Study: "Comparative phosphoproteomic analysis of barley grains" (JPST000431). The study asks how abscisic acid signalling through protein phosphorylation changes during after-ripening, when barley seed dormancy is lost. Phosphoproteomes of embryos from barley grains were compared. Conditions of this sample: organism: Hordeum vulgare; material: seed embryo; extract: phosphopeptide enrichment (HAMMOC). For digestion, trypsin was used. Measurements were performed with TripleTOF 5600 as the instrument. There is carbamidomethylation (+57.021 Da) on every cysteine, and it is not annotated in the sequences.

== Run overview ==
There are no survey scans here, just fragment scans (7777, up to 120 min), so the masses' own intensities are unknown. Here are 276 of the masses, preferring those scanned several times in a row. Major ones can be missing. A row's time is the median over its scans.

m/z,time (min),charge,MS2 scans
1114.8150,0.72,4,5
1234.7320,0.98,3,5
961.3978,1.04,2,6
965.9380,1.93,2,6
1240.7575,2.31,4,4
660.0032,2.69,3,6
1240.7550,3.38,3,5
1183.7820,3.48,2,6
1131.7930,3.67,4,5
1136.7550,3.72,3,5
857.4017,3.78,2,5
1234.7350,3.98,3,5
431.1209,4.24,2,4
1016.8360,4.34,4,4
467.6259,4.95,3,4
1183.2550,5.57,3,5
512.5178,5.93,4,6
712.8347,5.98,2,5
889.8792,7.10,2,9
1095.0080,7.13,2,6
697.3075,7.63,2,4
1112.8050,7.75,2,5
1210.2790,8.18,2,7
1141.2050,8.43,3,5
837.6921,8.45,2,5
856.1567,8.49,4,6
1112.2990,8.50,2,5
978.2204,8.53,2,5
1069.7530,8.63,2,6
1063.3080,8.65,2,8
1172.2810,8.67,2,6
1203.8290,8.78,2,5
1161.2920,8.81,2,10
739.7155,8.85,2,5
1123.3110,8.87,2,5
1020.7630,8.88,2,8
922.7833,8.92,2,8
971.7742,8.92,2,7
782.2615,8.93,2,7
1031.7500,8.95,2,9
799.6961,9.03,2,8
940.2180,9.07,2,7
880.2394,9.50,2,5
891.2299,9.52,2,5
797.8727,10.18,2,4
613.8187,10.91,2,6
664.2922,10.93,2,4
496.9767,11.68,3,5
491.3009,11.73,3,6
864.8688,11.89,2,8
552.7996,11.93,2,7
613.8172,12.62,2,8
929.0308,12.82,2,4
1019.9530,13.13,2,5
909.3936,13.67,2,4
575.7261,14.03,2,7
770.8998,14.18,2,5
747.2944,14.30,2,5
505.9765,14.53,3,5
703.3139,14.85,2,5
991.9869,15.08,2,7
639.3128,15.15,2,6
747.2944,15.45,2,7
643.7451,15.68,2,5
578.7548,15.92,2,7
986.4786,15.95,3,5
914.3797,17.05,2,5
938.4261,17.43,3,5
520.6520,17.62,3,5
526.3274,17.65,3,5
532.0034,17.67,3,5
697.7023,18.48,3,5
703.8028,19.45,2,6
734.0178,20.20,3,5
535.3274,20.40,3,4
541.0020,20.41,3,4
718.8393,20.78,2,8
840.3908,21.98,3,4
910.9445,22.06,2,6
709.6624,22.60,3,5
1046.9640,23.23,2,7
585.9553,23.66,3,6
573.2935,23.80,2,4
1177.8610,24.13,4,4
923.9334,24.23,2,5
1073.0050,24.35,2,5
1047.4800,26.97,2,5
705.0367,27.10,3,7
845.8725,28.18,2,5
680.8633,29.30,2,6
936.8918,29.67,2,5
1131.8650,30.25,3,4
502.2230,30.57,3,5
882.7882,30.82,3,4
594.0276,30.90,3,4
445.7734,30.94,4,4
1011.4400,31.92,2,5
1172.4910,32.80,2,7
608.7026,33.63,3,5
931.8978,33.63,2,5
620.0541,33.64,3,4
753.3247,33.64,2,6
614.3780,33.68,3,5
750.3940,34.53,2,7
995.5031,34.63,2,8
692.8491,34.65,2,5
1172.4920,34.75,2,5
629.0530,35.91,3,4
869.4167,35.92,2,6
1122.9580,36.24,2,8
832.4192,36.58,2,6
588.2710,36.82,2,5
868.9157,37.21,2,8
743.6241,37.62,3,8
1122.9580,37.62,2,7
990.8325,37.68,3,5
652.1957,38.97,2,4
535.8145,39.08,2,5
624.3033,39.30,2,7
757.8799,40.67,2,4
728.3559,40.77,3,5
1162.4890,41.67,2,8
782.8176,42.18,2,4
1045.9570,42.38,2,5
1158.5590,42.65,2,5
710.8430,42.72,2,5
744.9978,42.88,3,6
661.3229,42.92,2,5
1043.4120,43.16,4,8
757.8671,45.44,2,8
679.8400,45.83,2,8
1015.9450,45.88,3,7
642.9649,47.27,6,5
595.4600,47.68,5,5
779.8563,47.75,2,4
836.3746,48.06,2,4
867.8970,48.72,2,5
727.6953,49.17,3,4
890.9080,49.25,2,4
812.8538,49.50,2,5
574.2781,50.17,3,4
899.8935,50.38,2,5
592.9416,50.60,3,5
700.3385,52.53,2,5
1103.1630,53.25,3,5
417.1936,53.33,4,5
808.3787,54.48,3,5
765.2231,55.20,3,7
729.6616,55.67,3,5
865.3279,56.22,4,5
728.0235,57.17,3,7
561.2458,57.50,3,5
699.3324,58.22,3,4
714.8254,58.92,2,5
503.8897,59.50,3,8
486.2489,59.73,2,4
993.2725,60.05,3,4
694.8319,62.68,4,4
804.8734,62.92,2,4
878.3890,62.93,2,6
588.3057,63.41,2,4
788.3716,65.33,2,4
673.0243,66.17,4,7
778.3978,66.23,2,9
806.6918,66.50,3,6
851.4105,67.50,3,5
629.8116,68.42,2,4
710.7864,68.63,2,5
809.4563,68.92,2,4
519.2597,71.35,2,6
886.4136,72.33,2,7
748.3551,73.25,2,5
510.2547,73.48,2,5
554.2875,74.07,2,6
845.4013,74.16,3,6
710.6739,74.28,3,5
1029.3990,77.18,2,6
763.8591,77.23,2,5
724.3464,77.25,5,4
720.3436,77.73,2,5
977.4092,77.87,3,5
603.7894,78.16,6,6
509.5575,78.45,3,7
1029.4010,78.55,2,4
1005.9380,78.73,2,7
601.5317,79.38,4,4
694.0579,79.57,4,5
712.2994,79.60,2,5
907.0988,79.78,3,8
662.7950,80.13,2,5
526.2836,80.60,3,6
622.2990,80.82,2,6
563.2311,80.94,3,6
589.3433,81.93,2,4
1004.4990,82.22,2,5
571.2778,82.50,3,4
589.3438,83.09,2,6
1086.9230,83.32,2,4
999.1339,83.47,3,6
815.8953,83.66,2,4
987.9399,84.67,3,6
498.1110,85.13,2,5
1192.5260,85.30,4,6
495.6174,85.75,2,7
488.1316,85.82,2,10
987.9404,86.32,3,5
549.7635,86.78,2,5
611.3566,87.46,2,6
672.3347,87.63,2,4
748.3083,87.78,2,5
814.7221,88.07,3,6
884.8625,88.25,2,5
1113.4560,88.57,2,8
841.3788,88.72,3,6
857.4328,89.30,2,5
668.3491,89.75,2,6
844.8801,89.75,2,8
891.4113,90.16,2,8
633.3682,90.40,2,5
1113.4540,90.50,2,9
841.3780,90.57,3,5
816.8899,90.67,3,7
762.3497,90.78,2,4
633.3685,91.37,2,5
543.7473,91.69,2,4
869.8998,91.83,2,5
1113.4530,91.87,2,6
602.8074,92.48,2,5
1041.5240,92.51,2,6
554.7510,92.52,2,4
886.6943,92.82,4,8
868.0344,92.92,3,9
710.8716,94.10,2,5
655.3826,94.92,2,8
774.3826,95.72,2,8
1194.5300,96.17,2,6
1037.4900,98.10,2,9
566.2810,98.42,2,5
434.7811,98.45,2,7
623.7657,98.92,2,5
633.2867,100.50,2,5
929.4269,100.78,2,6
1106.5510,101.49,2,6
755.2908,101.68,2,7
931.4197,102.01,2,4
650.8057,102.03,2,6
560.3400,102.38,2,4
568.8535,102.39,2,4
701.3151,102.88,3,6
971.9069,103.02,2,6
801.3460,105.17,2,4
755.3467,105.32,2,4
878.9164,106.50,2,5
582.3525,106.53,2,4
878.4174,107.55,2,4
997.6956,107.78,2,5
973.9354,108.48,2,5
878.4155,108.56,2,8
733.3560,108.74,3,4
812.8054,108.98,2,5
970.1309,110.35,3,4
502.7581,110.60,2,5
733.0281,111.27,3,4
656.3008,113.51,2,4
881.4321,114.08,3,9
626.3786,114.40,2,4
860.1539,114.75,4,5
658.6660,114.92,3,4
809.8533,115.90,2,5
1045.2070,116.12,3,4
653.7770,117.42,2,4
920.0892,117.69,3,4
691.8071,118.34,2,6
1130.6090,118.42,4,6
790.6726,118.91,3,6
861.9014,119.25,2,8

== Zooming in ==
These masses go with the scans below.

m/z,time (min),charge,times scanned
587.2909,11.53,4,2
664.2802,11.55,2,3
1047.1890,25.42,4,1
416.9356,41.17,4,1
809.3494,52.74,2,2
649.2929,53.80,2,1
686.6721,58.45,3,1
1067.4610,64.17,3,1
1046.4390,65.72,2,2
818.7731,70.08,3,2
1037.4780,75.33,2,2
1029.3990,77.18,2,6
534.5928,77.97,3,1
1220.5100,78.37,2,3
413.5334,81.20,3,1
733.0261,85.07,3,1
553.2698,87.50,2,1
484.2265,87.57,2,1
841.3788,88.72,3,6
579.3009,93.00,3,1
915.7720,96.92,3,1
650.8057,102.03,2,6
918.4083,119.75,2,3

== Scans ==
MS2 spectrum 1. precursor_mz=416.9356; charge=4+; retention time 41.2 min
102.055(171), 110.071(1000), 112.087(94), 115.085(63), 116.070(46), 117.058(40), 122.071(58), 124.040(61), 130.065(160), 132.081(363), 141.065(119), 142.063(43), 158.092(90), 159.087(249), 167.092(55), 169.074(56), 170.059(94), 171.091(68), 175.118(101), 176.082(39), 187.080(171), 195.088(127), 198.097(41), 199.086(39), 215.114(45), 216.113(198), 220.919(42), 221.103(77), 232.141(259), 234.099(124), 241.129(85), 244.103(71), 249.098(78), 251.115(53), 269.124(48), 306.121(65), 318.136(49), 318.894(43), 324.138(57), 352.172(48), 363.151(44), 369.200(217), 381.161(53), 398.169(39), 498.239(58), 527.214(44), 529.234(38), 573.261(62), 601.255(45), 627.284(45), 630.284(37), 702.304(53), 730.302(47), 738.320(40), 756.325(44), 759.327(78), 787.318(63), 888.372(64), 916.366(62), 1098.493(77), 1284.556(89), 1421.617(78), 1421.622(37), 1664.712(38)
Identified fragments: 102.06 (imm. E) | 110.07 (imm. H) | 112.09 (imm. R-NH3) | 158.09 (y1-NH3) | 167.09 (internal HG-CO) | 175.12 (y1) | 195.09 (internal HG) | 215.11 (y2-NH3) | 216.11 (a2) | 232.14 (y2) | 352.17 (y3-NH3) | 363.15 (b3-H2O) | 369.20 (y3) | 498.24 (y4) | 627.28 (y5) | 702.30 (y12-H2O++) | 738.32 (y6-H2O) | 756.33 (y6) | 1098.49 (y9) | 1284.56 (y11) | 1421.62 (y12) | 1664.71 (precursor)
Candidate: GWHGEGEREEEHGR (high, 99%)

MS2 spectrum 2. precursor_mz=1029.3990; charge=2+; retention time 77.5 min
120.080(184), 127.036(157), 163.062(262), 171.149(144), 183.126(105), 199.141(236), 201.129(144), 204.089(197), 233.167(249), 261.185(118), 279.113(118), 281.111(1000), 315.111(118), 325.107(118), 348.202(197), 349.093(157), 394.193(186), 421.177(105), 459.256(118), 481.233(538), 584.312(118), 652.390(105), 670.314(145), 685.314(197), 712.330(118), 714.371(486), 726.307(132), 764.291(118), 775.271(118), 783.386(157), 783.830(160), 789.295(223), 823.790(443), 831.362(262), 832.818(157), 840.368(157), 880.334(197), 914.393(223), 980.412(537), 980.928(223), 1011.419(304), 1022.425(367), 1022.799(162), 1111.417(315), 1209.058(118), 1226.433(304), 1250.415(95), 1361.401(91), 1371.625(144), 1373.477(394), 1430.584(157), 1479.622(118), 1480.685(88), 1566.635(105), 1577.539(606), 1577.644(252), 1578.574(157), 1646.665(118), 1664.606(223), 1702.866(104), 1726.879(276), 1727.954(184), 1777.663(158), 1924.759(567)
Identified fragments: 120.08 (imm. F) | 171.15 (a2) | 199.14 (b2) | 281.11 (y2) | 394.19 (y3) | 481.23 (y4) | 685.31 (y6) | 714.37 (b6) | 783.39 (b7-H3PO4) | 783.83 (b14-H3PO4++) | 789.30 (b13++) | 823.79 (b14-H2O++) | 832.82 (b14++) | 840.37 (b15-H3PO4++) | 880.33 (b15-H2O++) | 980.41 (precursor-H3PO4++) | 1111.42 (b9) | 1226.43 (b10) | 1373.48 (b11) | 1479.62 (b13-H3PO4) | 1566.64 (b14-H3PO4) | 1664.61 (b14) | 1777.66 (b15) | 1924.76 (b16)
Candidate: VVEKEES[+79.9663]DDDM[+15.9949]GFSLFD (high, 99%)

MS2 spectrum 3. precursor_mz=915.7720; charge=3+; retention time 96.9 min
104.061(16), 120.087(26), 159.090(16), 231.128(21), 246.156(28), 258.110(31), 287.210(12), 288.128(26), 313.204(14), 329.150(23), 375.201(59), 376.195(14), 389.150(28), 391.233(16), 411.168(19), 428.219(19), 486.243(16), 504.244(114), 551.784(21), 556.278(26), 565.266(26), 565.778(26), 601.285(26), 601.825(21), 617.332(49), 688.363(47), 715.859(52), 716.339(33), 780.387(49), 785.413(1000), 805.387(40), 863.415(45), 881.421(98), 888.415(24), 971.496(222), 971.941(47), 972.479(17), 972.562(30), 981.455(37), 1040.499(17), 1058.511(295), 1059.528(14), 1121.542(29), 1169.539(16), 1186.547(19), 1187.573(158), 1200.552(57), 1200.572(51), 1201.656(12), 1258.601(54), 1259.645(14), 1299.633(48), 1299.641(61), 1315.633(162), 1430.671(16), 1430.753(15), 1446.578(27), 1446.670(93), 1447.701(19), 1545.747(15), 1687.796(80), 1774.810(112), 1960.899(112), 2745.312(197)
Identified fragments: 159.09 (imm. W) | 246.16 (y2) | 258.11 (internal AGE) | 329.15 (internal AGEA) | 375.20 (y3) | 389.15 (internal MGAE) | 391.23 (internal PPPV) | 411.17 (b3) | 486.24 (y8++) | 504.24 (y4) | 565.27 (b11++) | 617.33 (y5) | 688.36 (y6) | 785.41 (y7) | 971.50 (y8) | 971.94 (b19-H2O++) | 1040.50 (b10-H2O) | 1058.51 (b10) | 1121.54 (b22++) | 1169.54 (y10-H2O) | 1187.57 (y10) | 1200.57 (b12) | 1201.66 (b13-H3PO4) | 1258.60 (y11) | 1299.63 (b13) | 1315.63 (y12) | 1430.67 (b14) | 1446.67 (y13) | 1545.75 (y14) | 1687.80 (b17) | 1774.81 (b18) | 1960.90 (b19) | 2745.31 (precursor)
Candidate: KTT[+79.9663]PPPVAGEAAVMGAESWPALEEAR (medium, 70%); else KT[+79.9663]TPPPVAGEAAVMGAESWPALEEAR (very low, 30%)
The fragments leave the site open.

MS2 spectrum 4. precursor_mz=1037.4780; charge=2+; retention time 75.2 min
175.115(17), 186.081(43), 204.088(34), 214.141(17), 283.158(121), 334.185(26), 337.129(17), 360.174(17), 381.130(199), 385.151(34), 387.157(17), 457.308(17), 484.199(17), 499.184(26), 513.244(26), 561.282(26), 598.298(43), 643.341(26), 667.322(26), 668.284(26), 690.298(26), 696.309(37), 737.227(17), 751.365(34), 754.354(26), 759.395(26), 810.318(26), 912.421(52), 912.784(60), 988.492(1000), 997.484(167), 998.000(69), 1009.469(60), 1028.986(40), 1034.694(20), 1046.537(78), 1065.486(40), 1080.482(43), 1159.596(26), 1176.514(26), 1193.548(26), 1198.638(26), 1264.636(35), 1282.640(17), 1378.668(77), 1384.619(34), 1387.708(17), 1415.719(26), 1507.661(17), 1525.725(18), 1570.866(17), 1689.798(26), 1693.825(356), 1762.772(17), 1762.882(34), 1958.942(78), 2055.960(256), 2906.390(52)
Identified fragments: 381.13 (b3) | 561.28 (y5) | 598.30 (b6-H3PO4) | 754.35 (y14-H2O++) | 810.32 (b7) | 988.49 (precursor-H3PO4++) | 1009.47 (y9) | 1028.99 (precursor-NH3++) | 1065.49 (b10) | 1264.64 (y12) | 1378.67 (y13) | 1384.62 (b13) | 1415.72 (b14-H3PO4) | 1525.73 (y14) | 1693.83 (y16) | 1762.88 (y17-H3PO4)
Candidate: GRS[+79.9663]PAFNALAATFENSNAR (fairly high, 90%)

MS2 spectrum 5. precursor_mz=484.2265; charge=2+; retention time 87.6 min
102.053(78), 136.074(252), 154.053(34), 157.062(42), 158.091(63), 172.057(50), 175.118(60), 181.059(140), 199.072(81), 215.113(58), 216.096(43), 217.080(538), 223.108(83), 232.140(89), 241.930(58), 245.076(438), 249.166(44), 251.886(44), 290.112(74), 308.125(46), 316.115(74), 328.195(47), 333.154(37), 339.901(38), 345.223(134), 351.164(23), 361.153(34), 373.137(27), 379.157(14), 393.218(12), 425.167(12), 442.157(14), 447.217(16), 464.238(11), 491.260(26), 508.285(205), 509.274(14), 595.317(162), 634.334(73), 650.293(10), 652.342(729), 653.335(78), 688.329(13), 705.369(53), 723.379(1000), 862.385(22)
Identified fragments: 102.05 (imm. E) | 136.07 (imm. Y) | 158.09 (y1-NH3) | 175.12 (y1) | 215.11 (y2-NH3) | 216.10 (internal AGS) | 217.08 (a2) | 232.14 (y2) | 245.08 (b2) | 290.11 (internal GSY-H2O) | 308.13 (internal GSY) | 316.12 (b3) | 328.20 (y3-NH3) | 345.22 (y3) | 373.14 (b4) | 442.16 (b5-H2O) | 491.26 (y4-NH3) | 508.29 (y4) | 595.32 (y5) | 634.33 (y6-H2O) | 652.34 (y6) | 705.37 (y7-H2O) | 723.38 (y7)
Candidate: DEAGSYLGR (high, 99%)

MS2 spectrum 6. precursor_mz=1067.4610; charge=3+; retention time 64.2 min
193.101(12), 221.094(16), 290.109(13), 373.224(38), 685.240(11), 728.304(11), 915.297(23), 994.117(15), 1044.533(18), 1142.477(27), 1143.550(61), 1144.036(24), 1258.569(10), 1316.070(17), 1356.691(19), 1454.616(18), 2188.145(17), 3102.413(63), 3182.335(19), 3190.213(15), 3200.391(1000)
Identified fragments: 193.10 (a2) | 221.09 (b2) | 290.11 (b3-H2O) | 373.22 (y3) | 685.24 (b6) | 728.30 (y6) | 915.30 (b8) | 1142.48 (y10) | 1143.55 (y21++) | 1258.57 (y23++) | 1316.07 (y24++) | 1356.69 (y13-H3PO4) | 1454.62 (b27-NH3++) | 2188.15 (y21-H3PO4) | 3200.39 (precursor)
Candidate: GYSFDDDDPFGTGPFKPSKPSTETSS[+79.9663]PTR (medium, 65%); else GYSFDDDDPFGTGPFKPSKPSTETS[+79.9663]SPTR (very low, 15%); else GYSFDDDDPFGTGPFKPSKPSTET[+79.9663]SSPTR (very low, 10%); else another sequence or form (very low, 10%)
The fragments leave the site open.

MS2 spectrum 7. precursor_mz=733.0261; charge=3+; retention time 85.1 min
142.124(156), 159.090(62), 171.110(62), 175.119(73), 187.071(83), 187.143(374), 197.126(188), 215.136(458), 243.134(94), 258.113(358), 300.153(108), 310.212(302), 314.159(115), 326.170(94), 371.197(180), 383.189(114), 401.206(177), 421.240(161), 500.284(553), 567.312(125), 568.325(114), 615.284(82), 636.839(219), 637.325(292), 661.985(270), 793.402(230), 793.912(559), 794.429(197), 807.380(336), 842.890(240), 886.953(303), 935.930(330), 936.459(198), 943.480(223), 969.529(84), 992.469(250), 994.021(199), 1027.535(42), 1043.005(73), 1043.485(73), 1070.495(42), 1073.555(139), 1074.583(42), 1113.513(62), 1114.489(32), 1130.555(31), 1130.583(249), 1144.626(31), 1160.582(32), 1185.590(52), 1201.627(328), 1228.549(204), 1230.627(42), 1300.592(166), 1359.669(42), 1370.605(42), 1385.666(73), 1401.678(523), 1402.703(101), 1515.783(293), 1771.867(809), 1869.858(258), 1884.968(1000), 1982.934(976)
Identified fragments: 175.12 (y1) | 187.07 (internal GE) | 187.14 (a2) | 197.13 (b2-H2O) | 215.14 (b2) | 243.13 (internal LE) | 310.21 (b3-H2O) | 326.17 (internal PVE) | 401.21 (internal TIGE) | 421.24 (y8++) | 500.28 (y4) | 567.31 (b6-H2O) | 793.40 (y16-H3PO4++) | 969.53 (b10) | 1073.56 (y10-H3PO4) | 1130.58 (y11-H3PO4) | 1201.63 (y12-H3PO4) | 1228.55 (y11) | 1370.61 (y13) | 1401.68 (y14-H3PO4) | 1771.87 (y18-H3PO4) | 1869.86 (y18) | 1884.97 (y19-H3PO4) | 1982.93 (y19)
Candidate: ITIGEALEAAGYS[+79.9663]AGGRPVER (high, 99%)

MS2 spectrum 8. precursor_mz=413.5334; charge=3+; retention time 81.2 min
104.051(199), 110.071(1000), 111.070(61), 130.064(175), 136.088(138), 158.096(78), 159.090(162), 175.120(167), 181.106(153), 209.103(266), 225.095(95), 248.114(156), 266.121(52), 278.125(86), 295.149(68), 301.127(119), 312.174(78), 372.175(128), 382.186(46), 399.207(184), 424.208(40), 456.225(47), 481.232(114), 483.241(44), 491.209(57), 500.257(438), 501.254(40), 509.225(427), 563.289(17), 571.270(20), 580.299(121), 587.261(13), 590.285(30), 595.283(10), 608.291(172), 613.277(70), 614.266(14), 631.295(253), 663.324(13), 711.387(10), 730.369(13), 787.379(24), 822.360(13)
Identified fragments: 104.05 (imm. M) | 110.07 (imm. H) | 159.09 (imm. W) | 175.12 (y1) | 181.11 (a2) | 209.10 (b2) | 225.10 (internal SH) | 248.11 (b3-H2O) | 266.12 (b3) | 295.15 (y2-NH3) | 301.13 (internal GWG) | 312.17 (y2) | 382.19 (y3-NH3) | 399.21 (y3) | 481.23 (a5) | 483.24 (y4-NH3) | 491.21 (b5-H2O) | 500.26 (y4) | 509.23 (b5) | 580.30 (a6) | 590.29 (b6-H2O) | 608.29 (b6) | 613.28 (y5-H2O) | 614.27 (y5-NH3) | 631.30 (y5) | 730.37 (y6) | 787.38 (y7) | 822.36 (b8-H2O)
Candidate: HAGWGVMTSHR (high, 99%)

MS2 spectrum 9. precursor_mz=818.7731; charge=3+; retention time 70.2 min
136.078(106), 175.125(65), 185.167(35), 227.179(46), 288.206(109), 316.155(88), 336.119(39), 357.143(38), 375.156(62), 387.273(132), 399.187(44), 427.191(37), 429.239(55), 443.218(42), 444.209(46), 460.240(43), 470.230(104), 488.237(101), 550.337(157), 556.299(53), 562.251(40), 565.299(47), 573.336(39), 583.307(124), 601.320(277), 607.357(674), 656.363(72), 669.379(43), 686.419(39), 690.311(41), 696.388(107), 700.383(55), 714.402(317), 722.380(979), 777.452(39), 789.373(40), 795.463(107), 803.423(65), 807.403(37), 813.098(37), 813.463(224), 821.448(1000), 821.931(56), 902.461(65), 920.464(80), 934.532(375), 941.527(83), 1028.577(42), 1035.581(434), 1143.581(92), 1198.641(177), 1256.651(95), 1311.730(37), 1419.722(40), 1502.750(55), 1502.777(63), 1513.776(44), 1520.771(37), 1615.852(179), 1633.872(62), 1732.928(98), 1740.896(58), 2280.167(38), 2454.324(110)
Identified fragments: 136.08 (imm. Y) | 288.21 (y2) | 336.12 (internal DGY) | 357.14 (b4-H2O) | 375.16 (b4) | 387.27 (y3) | 444.21 (internal QSDL) | 460.24 (a5) | 470.23 (b5-H2O) | 488.24 (b5) | 550.34 (y4) | 583.31 (b6-H2O) | 601.32 (b6) | 607.36 (y5) | 656.36 (y11++) | 696.39 (b7-H2O) | 714.40 (b7) | 722.38 (y6) | 795.46 (b8-H2O) | 813.10 (precursor-NH3+++) | 813.46 (b8) | 821.45 (y7) | 934.53 (y8) | 941.53 (b9) | 1028.58 (b10) | 1035.58 (y9) | 1143.58 (b11) | 1198.64 (y10) | 1256.65 (b12) | 1311.73 (y11) | 1419.72 (b13) | 1502.78 (b14-H2O) | 1513.78 (y13) | 1520.77 (b14) | 1615.85 (b15-H2O) | 1633.87 (b15) | 1732.93 (b16) | 1740.90 (y15) | 2280.17 (b21)
Candidate: ATSDLLLVQSDLYTLVDGYVIR (high, 99%)

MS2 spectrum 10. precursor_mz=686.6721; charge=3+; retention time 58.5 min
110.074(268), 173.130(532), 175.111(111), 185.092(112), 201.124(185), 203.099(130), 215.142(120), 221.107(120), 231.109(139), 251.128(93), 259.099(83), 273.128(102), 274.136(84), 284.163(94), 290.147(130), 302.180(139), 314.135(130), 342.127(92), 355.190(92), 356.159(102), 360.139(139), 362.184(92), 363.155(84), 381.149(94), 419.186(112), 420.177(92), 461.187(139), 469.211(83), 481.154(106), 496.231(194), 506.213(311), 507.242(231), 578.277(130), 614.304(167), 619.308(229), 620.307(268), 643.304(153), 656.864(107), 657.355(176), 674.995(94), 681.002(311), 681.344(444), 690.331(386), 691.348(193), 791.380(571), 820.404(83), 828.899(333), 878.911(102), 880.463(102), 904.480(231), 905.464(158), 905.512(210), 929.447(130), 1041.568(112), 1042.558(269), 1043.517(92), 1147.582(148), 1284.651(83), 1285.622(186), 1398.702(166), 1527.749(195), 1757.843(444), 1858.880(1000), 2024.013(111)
Identified fragments: 110.07 (imm. H) | 173.13 (a2) | 201.12 (b2) | 284.16 (b3-H2O) | 290.15 (y2) | 342.13 (internal TEE-H2O) | 360.14 (internal TEE) | 381.15 (internal DQH) | 419.19 (y3) | 461.19 (internal TTEE) | 506.21 (y4) | 619.31 (y5) | 643.30 (b6-H2O) | 681.00 (precursor-NH3+++) | 690.33 (y6) | 791.38 (y7) | 820.40 (b15++) | 878.91 (y15++) | 904.48 (y8) | 929.45 (y16++)
Candidate: SLTTEEIDQHLTAISERD (high, 99%)

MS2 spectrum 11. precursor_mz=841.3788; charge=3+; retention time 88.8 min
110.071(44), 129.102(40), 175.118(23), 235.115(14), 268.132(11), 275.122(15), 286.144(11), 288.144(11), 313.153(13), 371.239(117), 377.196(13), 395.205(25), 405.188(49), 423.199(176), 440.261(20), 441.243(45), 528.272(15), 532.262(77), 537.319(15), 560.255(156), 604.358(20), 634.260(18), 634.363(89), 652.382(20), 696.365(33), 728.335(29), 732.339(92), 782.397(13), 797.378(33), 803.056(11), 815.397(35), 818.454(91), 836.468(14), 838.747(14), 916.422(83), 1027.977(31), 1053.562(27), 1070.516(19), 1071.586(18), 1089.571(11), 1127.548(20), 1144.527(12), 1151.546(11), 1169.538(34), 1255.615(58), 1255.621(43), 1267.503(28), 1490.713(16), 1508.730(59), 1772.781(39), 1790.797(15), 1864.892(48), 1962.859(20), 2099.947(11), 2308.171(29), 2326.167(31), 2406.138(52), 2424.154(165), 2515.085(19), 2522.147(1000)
Identified fragments: 110.07 (imm. H) | 175.12 (y1) | 268.13 (b3-H2O) | 275.12 (internal HH) | 286.14 (b3) | 371.24 (y3) | 395.21 (a4) | 405.19 (b4-H2O) | 423.20 (b4) | 440.26 (y4-H3PO4) | 441.24 (internal PTGGK) | 532.26 (a5) | 537.32 (y5-H3PO4) | 560.26 (b5) | 634.26 (y11++) | 634.36 (y6-H3PO4) | 728.34 (b7) | 732.34 (y6) | 797.38 (b8-H2O) | 818.45 (y8-H3PO4) | 916.42 (y8) | 1070.52 (b11) | 1169.54 (y22++) | 1255.62 (b13) | 1267.50 (y11) | 1508.73 (b16-H3PO4) | 1772.78 (b18-H2O) | 1790.80 (b18) | 1864.89 (y19-H3PO4) | 1962.86 (y19) | 2099.95 (y20)
Candidate: [+42.0106]-AATHHPASPTGGKPSS[+79.9663]PSPPS[+79.9663]PVR (medium, 80%); else [+42.0106]-AATHHPASPTGGKPS[+79.9663]SPSPPS[+79.9663]PVR (very low, 15%)
The fragments leave the site open.

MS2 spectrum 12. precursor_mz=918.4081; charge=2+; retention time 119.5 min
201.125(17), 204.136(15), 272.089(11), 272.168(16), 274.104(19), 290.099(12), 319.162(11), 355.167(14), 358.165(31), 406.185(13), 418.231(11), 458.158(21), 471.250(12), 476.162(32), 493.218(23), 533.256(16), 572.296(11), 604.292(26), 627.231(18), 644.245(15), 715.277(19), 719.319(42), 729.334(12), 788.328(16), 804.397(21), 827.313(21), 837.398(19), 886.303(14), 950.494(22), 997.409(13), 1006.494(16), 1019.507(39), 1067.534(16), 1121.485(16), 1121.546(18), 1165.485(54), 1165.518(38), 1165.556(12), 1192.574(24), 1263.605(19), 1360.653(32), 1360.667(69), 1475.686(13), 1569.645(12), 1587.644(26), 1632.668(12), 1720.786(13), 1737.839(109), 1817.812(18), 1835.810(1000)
Identified fragments: 201.13 (y2-NH3) | 274.10 (b3) | 418.23 (y4) | 458.16 (b5-H2O) | 476.16 (b5) | 533.26 (y5) | 604.29 (y6) | 644.25 (b7) | 715.28 (b8) | 729.33 (y15-H2O++) | 804.40 (y8) | 1006.49 (y10) | 1121.55 (y11) | 1192.57 (y12) | 1263.61 (y13) | 1360.65 (y14) | 1475.69 (y15) | 1720.79 (y18) | 1835.81 (precursor)
Candidate: DASSDPAADTTSLADAEAK (high, 99%)

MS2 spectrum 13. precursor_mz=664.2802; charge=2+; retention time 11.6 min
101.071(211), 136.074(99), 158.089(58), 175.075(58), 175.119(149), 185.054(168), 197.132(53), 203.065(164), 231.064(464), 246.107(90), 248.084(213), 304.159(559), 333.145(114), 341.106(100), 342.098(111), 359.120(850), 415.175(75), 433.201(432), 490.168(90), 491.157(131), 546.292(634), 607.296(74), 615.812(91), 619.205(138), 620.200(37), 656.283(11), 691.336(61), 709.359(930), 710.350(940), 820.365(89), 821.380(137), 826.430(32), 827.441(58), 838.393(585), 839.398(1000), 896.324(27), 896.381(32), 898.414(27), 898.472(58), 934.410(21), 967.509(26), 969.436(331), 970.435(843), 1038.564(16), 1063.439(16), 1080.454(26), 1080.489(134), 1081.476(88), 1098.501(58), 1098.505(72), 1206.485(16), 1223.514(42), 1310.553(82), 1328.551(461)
Identified fragments: 101.07 (imm. Q) | 136.07 (imm. Y) | 175.12 (y1) | 203.07 (a2) | 231.06 (b2) | 304.16 (y2) | 341.11 (b3-H2O) | 342.10 (b3-NH3) | 359.12 (b3) | 433.20 (y3) | 490.17 (b4) | 546.29 (y4) | 619.21 (b5) | 691.34 (y5-H2O) | 709.36 (y5) | 821.38 (y6-NH3) | 838.39 (y6) | 969.44 (y7) | 1080.45 (y8-NH3)
Candidate: DDQMEYLEER (high, 99%)

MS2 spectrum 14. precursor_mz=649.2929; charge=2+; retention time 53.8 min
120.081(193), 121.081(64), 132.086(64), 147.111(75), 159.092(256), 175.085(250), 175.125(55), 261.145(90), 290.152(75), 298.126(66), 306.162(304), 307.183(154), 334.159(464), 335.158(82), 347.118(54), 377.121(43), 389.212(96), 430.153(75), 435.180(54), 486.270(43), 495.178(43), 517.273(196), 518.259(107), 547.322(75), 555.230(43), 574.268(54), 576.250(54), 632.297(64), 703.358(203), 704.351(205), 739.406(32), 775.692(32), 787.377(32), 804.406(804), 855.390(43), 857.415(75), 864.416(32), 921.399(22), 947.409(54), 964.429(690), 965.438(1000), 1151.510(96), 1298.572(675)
Identified fragments: 120.08 (imm. F) | 159.09 (imm. W) | 306.16 (a2) | 334.16 (b2) | 347.12 (internal WC) | 389.21 (y3) | 517.27 (y4) | 703.36 (y5) | 787.38 (y6-NH3) | 804.41 (y6) | 947.41 (y7-NH3) | 964.43 (y7)
Candidate: FWCTWQVDR (high, 99%)

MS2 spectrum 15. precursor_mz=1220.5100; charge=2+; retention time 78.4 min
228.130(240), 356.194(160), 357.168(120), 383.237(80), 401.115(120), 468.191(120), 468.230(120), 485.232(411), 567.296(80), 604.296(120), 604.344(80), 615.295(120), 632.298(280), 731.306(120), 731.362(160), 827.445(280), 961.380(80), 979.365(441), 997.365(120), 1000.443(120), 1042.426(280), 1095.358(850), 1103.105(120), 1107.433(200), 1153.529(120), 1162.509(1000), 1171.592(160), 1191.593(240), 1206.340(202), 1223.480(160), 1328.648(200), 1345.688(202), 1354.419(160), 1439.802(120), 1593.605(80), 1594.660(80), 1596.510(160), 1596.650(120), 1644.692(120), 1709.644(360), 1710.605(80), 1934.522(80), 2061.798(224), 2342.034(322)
Identified fragments: 228.13 (b2) | 357.17 (b3) | 485.23 (b5) | 632.30 (b6) | 731.36 (b7) | 827.45 (b8-NH3) | 997.37 (y9-H3PO4) | 1042.43 (y18++) | 1095.36 (y9) | 1328.65 (b12-NH3) | 1709.64 (y14)
Candidate: NLEGAFVLNQMQPEHDES[+79.9663]SSQ (very low, 35%); else NLEGAFVLNQMQPEHDESS[+79.9663]SQ (very low, 30%); else NLEGAFVLNQMQPEHDESSS[+79.9663]Q (very low, 25%)
The fragments leave the site open.

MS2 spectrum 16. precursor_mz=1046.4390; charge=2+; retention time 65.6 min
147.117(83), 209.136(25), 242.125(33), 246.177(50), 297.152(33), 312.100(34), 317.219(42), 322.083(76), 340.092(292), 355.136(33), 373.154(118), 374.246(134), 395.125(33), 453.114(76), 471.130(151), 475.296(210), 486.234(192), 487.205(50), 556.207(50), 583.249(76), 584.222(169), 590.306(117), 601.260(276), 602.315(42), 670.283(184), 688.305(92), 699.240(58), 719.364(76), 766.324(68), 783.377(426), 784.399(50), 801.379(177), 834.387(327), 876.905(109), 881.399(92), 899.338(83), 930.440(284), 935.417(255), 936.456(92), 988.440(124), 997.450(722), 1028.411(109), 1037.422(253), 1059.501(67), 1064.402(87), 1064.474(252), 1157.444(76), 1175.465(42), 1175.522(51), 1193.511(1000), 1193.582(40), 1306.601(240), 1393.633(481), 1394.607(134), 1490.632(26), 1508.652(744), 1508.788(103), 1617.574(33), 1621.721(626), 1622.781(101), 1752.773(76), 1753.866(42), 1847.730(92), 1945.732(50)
Identified fragments: 246.18 (y2) | 312.10 (a3) | 317.22 (y3) | 322.08 (b3-H2O) | 340.09 (b3) | 373.15 (b4-H3PO4) | 374.25 (y4) | 453.11 (b4-H2O) | 471.13 (b4) | 475.30 (y5) | 486.23 (b5-H3PO4) | 584.22 (b5) | 590.31 (y6) | 601.26 (b6-H3PO4) | 688.31 (b7-H3PO4) | 699.24 (b6) | 719.36 (y7) | 801.38 (b8-H3PO4) | 834.39 (y8) | 876.91 (y16++) | 930.44 (b9-H3PO4) | 935.42 (y9) | 997.45 (precursor-H3PO4++) | 1028.41 (b9) | 1037.42 (precursor-H2O++) | 1064.47 (y10) | 1157.44 (b10) | 1175.52 (y11-H2O) | 1193.51 (y11) | 1306.60 (y12) | 1393.63 (y13) | 1490.63 (y14-H2O) | 1508.65 (y14) | 1617.57 (b14) | 1621.72 (y15) | 1752.77 (y16) | 1945.73 (b18)
Candidate: S[+79.9663]ATMLDSIEETDEDTGAVK (high, 98%)

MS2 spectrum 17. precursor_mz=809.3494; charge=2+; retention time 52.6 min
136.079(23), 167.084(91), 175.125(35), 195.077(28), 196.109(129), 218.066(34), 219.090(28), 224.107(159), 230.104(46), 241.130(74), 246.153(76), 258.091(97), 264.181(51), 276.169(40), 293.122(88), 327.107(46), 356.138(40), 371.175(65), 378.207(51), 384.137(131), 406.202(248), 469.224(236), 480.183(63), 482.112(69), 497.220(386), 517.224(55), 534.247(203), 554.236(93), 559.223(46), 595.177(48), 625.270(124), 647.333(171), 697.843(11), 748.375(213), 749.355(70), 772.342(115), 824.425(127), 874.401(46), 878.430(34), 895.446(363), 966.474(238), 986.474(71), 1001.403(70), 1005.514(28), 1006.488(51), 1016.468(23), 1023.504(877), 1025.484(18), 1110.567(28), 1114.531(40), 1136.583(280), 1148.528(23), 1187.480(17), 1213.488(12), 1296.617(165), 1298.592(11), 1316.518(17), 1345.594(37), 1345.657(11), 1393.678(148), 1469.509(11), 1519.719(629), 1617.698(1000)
Identified fragments: 224.11 (b3-H3PO4) | 246.15 (y2) | 258.09 (internal PC) | 371.18 (internal PCI) | 384.14 (b4-H3PO4) | 482.11 (b4) | 497.22 (b5-H3PO4) | 517.22 (y4-NH3) | 534.25 (y4) | 554.24 (b6-H3PO4) | 625.27 (b7-H3PO4) | 647.33 (y5) | 748.38 (y6) | 772.34 (b8-H3PO4) | 878.43 (y7-NH3) | 895.45 (y7) | 966.47 (y8) | 986.47 (b10-H3PO4) | 1006.49 (y9-NH3) | 1023.50 (y9) | 1114.53 (b11-H3PO4) | 1136.58 (y10) | 1296.62 (y11) | 1345.59 (b13-H3PO4) | 1393.68 (y12) | 1617.70 (precursor)
Candidate: GS[+79.9663]PCIGAFTIQCAR (high, 99%)

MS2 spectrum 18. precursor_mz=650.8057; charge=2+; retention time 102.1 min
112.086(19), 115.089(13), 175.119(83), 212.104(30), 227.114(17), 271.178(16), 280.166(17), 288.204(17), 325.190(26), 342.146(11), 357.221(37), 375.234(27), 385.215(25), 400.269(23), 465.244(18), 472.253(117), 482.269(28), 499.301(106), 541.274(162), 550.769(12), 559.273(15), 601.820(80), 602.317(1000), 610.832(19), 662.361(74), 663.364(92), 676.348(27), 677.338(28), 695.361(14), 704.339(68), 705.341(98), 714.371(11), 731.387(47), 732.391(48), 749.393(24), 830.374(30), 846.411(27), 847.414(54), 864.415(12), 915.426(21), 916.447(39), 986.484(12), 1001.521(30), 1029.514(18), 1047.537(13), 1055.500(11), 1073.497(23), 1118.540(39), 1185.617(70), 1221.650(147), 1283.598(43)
Identified fragments: 112.09 (imm. R-NH3) | 175.12 (y1) | 271.18 (y2-NH3) | 288.20 (y2) | 325.19 (internal PNL) | 357.22 (b3) | 385.22 (y3-NH3) | 472.25 (b4) | 482.27 (y4-NH3) | 499.30 (y4) | 541.27 (b5-H3PO4) | 601.82 (precursor-H3PO4++) | 662.36 (y5) | 704.34 (b6-H3PO4) | 731.39 (y6-H3PO4) | 846.41 (y7-H3PO4) | 915.43 (b8-H3PO4)
Candidate: ISRDS[+79.9663]YPNLR (fairly high, 95%)

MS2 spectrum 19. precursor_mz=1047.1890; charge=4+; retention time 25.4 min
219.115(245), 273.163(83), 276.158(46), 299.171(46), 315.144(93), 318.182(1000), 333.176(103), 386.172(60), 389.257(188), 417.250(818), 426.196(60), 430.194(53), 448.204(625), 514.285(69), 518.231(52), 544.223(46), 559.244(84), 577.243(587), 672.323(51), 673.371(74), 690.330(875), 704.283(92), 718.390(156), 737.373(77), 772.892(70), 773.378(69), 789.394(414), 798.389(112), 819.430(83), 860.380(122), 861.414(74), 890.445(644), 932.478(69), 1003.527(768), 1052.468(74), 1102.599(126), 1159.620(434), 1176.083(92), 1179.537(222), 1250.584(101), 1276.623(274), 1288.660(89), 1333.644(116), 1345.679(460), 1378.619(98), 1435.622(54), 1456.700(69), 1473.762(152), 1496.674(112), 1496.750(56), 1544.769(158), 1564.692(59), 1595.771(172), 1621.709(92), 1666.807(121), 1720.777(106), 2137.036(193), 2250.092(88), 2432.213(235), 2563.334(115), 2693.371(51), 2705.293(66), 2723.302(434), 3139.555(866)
Identified fragments: no assignments
Candidate: unidentified

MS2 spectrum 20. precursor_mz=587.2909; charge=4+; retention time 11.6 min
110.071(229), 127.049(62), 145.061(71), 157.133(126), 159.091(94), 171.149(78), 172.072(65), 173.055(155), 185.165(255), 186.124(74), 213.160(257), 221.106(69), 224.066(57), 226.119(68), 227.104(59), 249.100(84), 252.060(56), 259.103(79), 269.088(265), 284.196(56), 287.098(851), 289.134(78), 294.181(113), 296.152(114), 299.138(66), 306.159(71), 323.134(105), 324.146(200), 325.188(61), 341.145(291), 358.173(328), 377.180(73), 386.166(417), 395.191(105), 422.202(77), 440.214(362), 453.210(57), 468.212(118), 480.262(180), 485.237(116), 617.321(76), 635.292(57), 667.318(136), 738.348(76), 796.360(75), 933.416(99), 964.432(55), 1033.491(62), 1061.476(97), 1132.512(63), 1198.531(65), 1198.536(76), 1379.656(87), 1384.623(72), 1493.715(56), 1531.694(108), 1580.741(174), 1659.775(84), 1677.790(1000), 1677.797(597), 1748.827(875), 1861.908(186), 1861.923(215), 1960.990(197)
Identified fragments: 110.07 (imm. H) | 145.06 (a2) | 159.09 (imm. W) | 172.07 (internal GN) | 173.06 (b2) | 185.17 (internal VL-CO) | 213.16 (internal VL) | 259.10 (a3) | 269.09 (b3-H2O) | 284.20 (internal VLA) | 287.10 (b3) | 294.18 (y2) | 296.15 (internal HW-CO) | 299.14 (internal PSN) | 324.15 (internal HW) | 358.17 (a4) | 386.17 (b4) | 468.21 (b5-NH3) | 480.26 (y3) | 485.24 (b5) | 617.32 (y4) | 635.29 (internal PRDEH) | 667.32 (internal PSNPRD) | 738.35 (y11-H2O++) | 1379.66 (y10) | 1493.72 (y11) | 1580.74 (y12) | 1659.78 (y13-H2O) | 1677.79 (y13) | 1748.83 (y14) | 1861.91 (y15) | 1960.99 (y16)
Candidate: DGNVVLAPSNPRDEHQHWFK (high, 99%)

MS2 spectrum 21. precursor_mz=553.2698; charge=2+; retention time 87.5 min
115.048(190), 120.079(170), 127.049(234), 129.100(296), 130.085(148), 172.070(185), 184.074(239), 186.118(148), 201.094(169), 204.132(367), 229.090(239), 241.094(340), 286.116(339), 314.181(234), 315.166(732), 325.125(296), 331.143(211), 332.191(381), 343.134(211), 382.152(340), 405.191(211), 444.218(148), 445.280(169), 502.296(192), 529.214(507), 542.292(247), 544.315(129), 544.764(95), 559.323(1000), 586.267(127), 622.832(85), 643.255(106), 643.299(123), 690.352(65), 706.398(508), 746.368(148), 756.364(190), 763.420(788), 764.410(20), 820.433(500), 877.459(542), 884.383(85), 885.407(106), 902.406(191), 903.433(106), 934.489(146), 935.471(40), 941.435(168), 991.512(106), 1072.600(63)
Identified fragments: 120.08 (imm. F) | 130.09 (y1-NH3) | 172.07 (b3) | 204.13 (y2) | 229.09 (b4) | 286.12 (b5) | 314.18 (y3-H2O) | 315.17 (y3-NH3) | 325.13 (b6-H2O) | 332.19 (y3) | 343.13 (b6) | 382.15 (b7-H2O) | 445.28 (y4) | 502.30 (y5) | 529.21 (b8-H2O) | 542.29 (y6-NH3) | 544.76 (precursor-NH3++) | 559.32 (y6) | 643.26 (b10-H2O) | 706.40 (y7) | 763.42 (y8) | 820.43 (y9) | 877.46 (y10) | 902.41 (b12) | 934.49 (y11) | 941.44 (b13-H2O) | 991.51 (y12)
Candidate: GGGGGGGFGGLQGK (fairly high, 90%)

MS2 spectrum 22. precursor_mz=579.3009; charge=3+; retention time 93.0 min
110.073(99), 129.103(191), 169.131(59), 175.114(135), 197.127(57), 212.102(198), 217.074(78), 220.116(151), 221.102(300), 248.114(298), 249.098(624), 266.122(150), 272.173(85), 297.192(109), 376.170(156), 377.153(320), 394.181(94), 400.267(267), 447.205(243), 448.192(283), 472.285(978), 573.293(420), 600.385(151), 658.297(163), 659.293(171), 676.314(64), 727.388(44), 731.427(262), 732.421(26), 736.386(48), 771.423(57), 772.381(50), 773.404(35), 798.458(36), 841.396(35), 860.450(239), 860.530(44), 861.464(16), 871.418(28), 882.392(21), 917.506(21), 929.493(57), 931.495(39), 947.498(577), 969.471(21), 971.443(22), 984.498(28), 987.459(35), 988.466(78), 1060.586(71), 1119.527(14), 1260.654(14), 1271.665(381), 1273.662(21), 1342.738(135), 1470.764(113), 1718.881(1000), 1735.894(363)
Identified fragments: 110.07 (imm. H) | 197.13 (internal PV) | 212.10 (internal PN) | 248.11 (b2-H2O) | 249.10 (b2-NH3) | 266.12 (b2) | 376.17 (b3-H2O) | 377.15 (b3-NH3) | 394.18 (b3) | 447.21 (b4-H2O) | 448.19 (b4-NH3) | 472.29 (y4) | 573.29 (precursor-H2O+++) | 600.39 (y5) | 658.30 (b6-H2O) | 659.29 (b6-NH3) | 676.31 (b6) | 727.39 (y13-NH3++) | 731.43 (y6) | 772.38 (b7-NH3) | 860.45 (y7) | 929.49 (y8-H2O) | 947.50 (y8) | 987.46 (b9-H2O) | 988.47 (b9-NH3) | 1060.59 (y9) | 1271.67 (y11) | 1342.74 (y12) | 1470.76 (y13) | 1735.89 (precursor)
Candidate: QHQAPNISEMKPVTR (high, 99%)

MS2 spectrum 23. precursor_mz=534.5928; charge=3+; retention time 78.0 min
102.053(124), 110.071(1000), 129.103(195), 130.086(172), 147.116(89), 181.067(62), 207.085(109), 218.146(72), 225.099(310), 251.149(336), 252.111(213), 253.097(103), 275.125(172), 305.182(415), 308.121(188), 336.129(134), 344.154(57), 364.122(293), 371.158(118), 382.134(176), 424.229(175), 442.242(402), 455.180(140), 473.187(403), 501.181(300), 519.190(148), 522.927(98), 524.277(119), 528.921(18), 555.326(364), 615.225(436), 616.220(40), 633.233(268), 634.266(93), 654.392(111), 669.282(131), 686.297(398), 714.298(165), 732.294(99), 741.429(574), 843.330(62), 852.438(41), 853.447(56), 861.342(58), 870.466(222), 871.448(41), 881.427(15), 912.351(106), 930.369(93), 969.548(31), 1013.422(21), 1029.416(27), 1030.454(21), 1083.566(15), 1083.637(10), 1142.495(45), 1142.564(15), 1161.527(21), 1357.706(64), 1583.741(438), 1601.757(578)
Identified fragments: 102.05 (a1) | 110.07 (imm. H) | 129.10 (y1-H2O) | 130.09 (y1-NH3) | 147.12 (y1) | 207.09 (internal HS-H2O) | 218.15 (y2) | 225.10 (internal HS) | 251.15 (internal LH) | 275.13 (internal HH) | 305.18 (y3) | 308.12 (b5-H2O++) | 364.12 (b3-H2O) | 382.13 (b3) | 424.23 (y4-H2O) | 442.24 (y4) | 501.18 (b4-H2O) | 519.19 (b4) | 528.92 (precursor-NH3+++) | 555.33 (y5) | 615.23 (b5-H2O) | 616.22 (b5-NH3) | 633.23 (b5) | 654.39 (y6) | 714.30 (b6-H2O) | 732.29 (b6) | 741.43 (y7) | 843.33 (b7-H2O) | 853.45 (y8-NH3) | 861.34 (b7) | 870.47 (y8) | 930.37 (b8-H2O) | 969.55 (y9) | 1083.57 (y10) | 1357.71 (y12) | 1601.76 (precursor)
Candidate: EDHHNVESVLHSAK (high, 99%)

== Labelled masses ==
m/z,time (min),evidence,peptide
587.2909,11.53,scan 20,DGNVVLAPSNPRDEHQHWFK
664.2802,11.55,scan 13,DDQMEYLEER
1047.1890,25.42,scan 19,unlabelled
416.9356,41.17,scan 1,GWHGEGEREEEHGR
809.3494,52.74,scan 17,GS[+79.9663]PCIGAFTIQCAR
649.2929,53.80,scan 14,FWCTWQVDR
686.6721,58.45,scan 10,SLTTEEIDQHLTAISERD
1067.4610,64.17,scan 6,GYSFDDDDPFGTGPFKPSKPSTETSS[+79.9663]PTR (site uncertain)
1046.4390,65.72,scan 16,S[+79.9663]ATMLDSIEETDEDTGAVK
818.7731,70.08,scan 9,ATSDLLLVQSDLYTLVDGYVIR
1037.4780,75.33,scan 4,GRS[+79.9663]PAFNALAATFENSNAR
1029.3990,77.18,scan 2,VVEKEES[+79.9663]DDDM[+15.9949]GFSLFD
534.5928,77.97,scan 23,EDHHNVESVLHSAK
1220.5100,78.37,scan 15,NLEGAFVLNQMQPEHDES[+79.9663]SSQ (site uncertain)
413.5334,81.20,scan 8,HAGWGVMTSHR
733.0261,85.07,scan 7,ITIGEALEAAGYS[+79.9663]AGGRPVER
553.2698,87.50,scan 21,GGGGGGGFGGLQGK
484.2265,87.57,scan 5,DEAGSYLGR
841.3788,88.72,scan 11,[+42.0106]-AATHHPASPTGGKPSS[+79.9663]PSPPS[+79.9663]PVR (site uncertain)
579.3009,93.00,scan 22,QHQAPNISEMKPVTR
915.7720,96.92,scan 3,KTT[+79.9663]PPPVAGEAAVMGAESWPALEEAR (site uncertain)
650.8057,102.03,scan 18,ISRDS[+79.9663]YPNLR
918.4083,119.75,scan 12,DASSDPAADTTSLADAEAK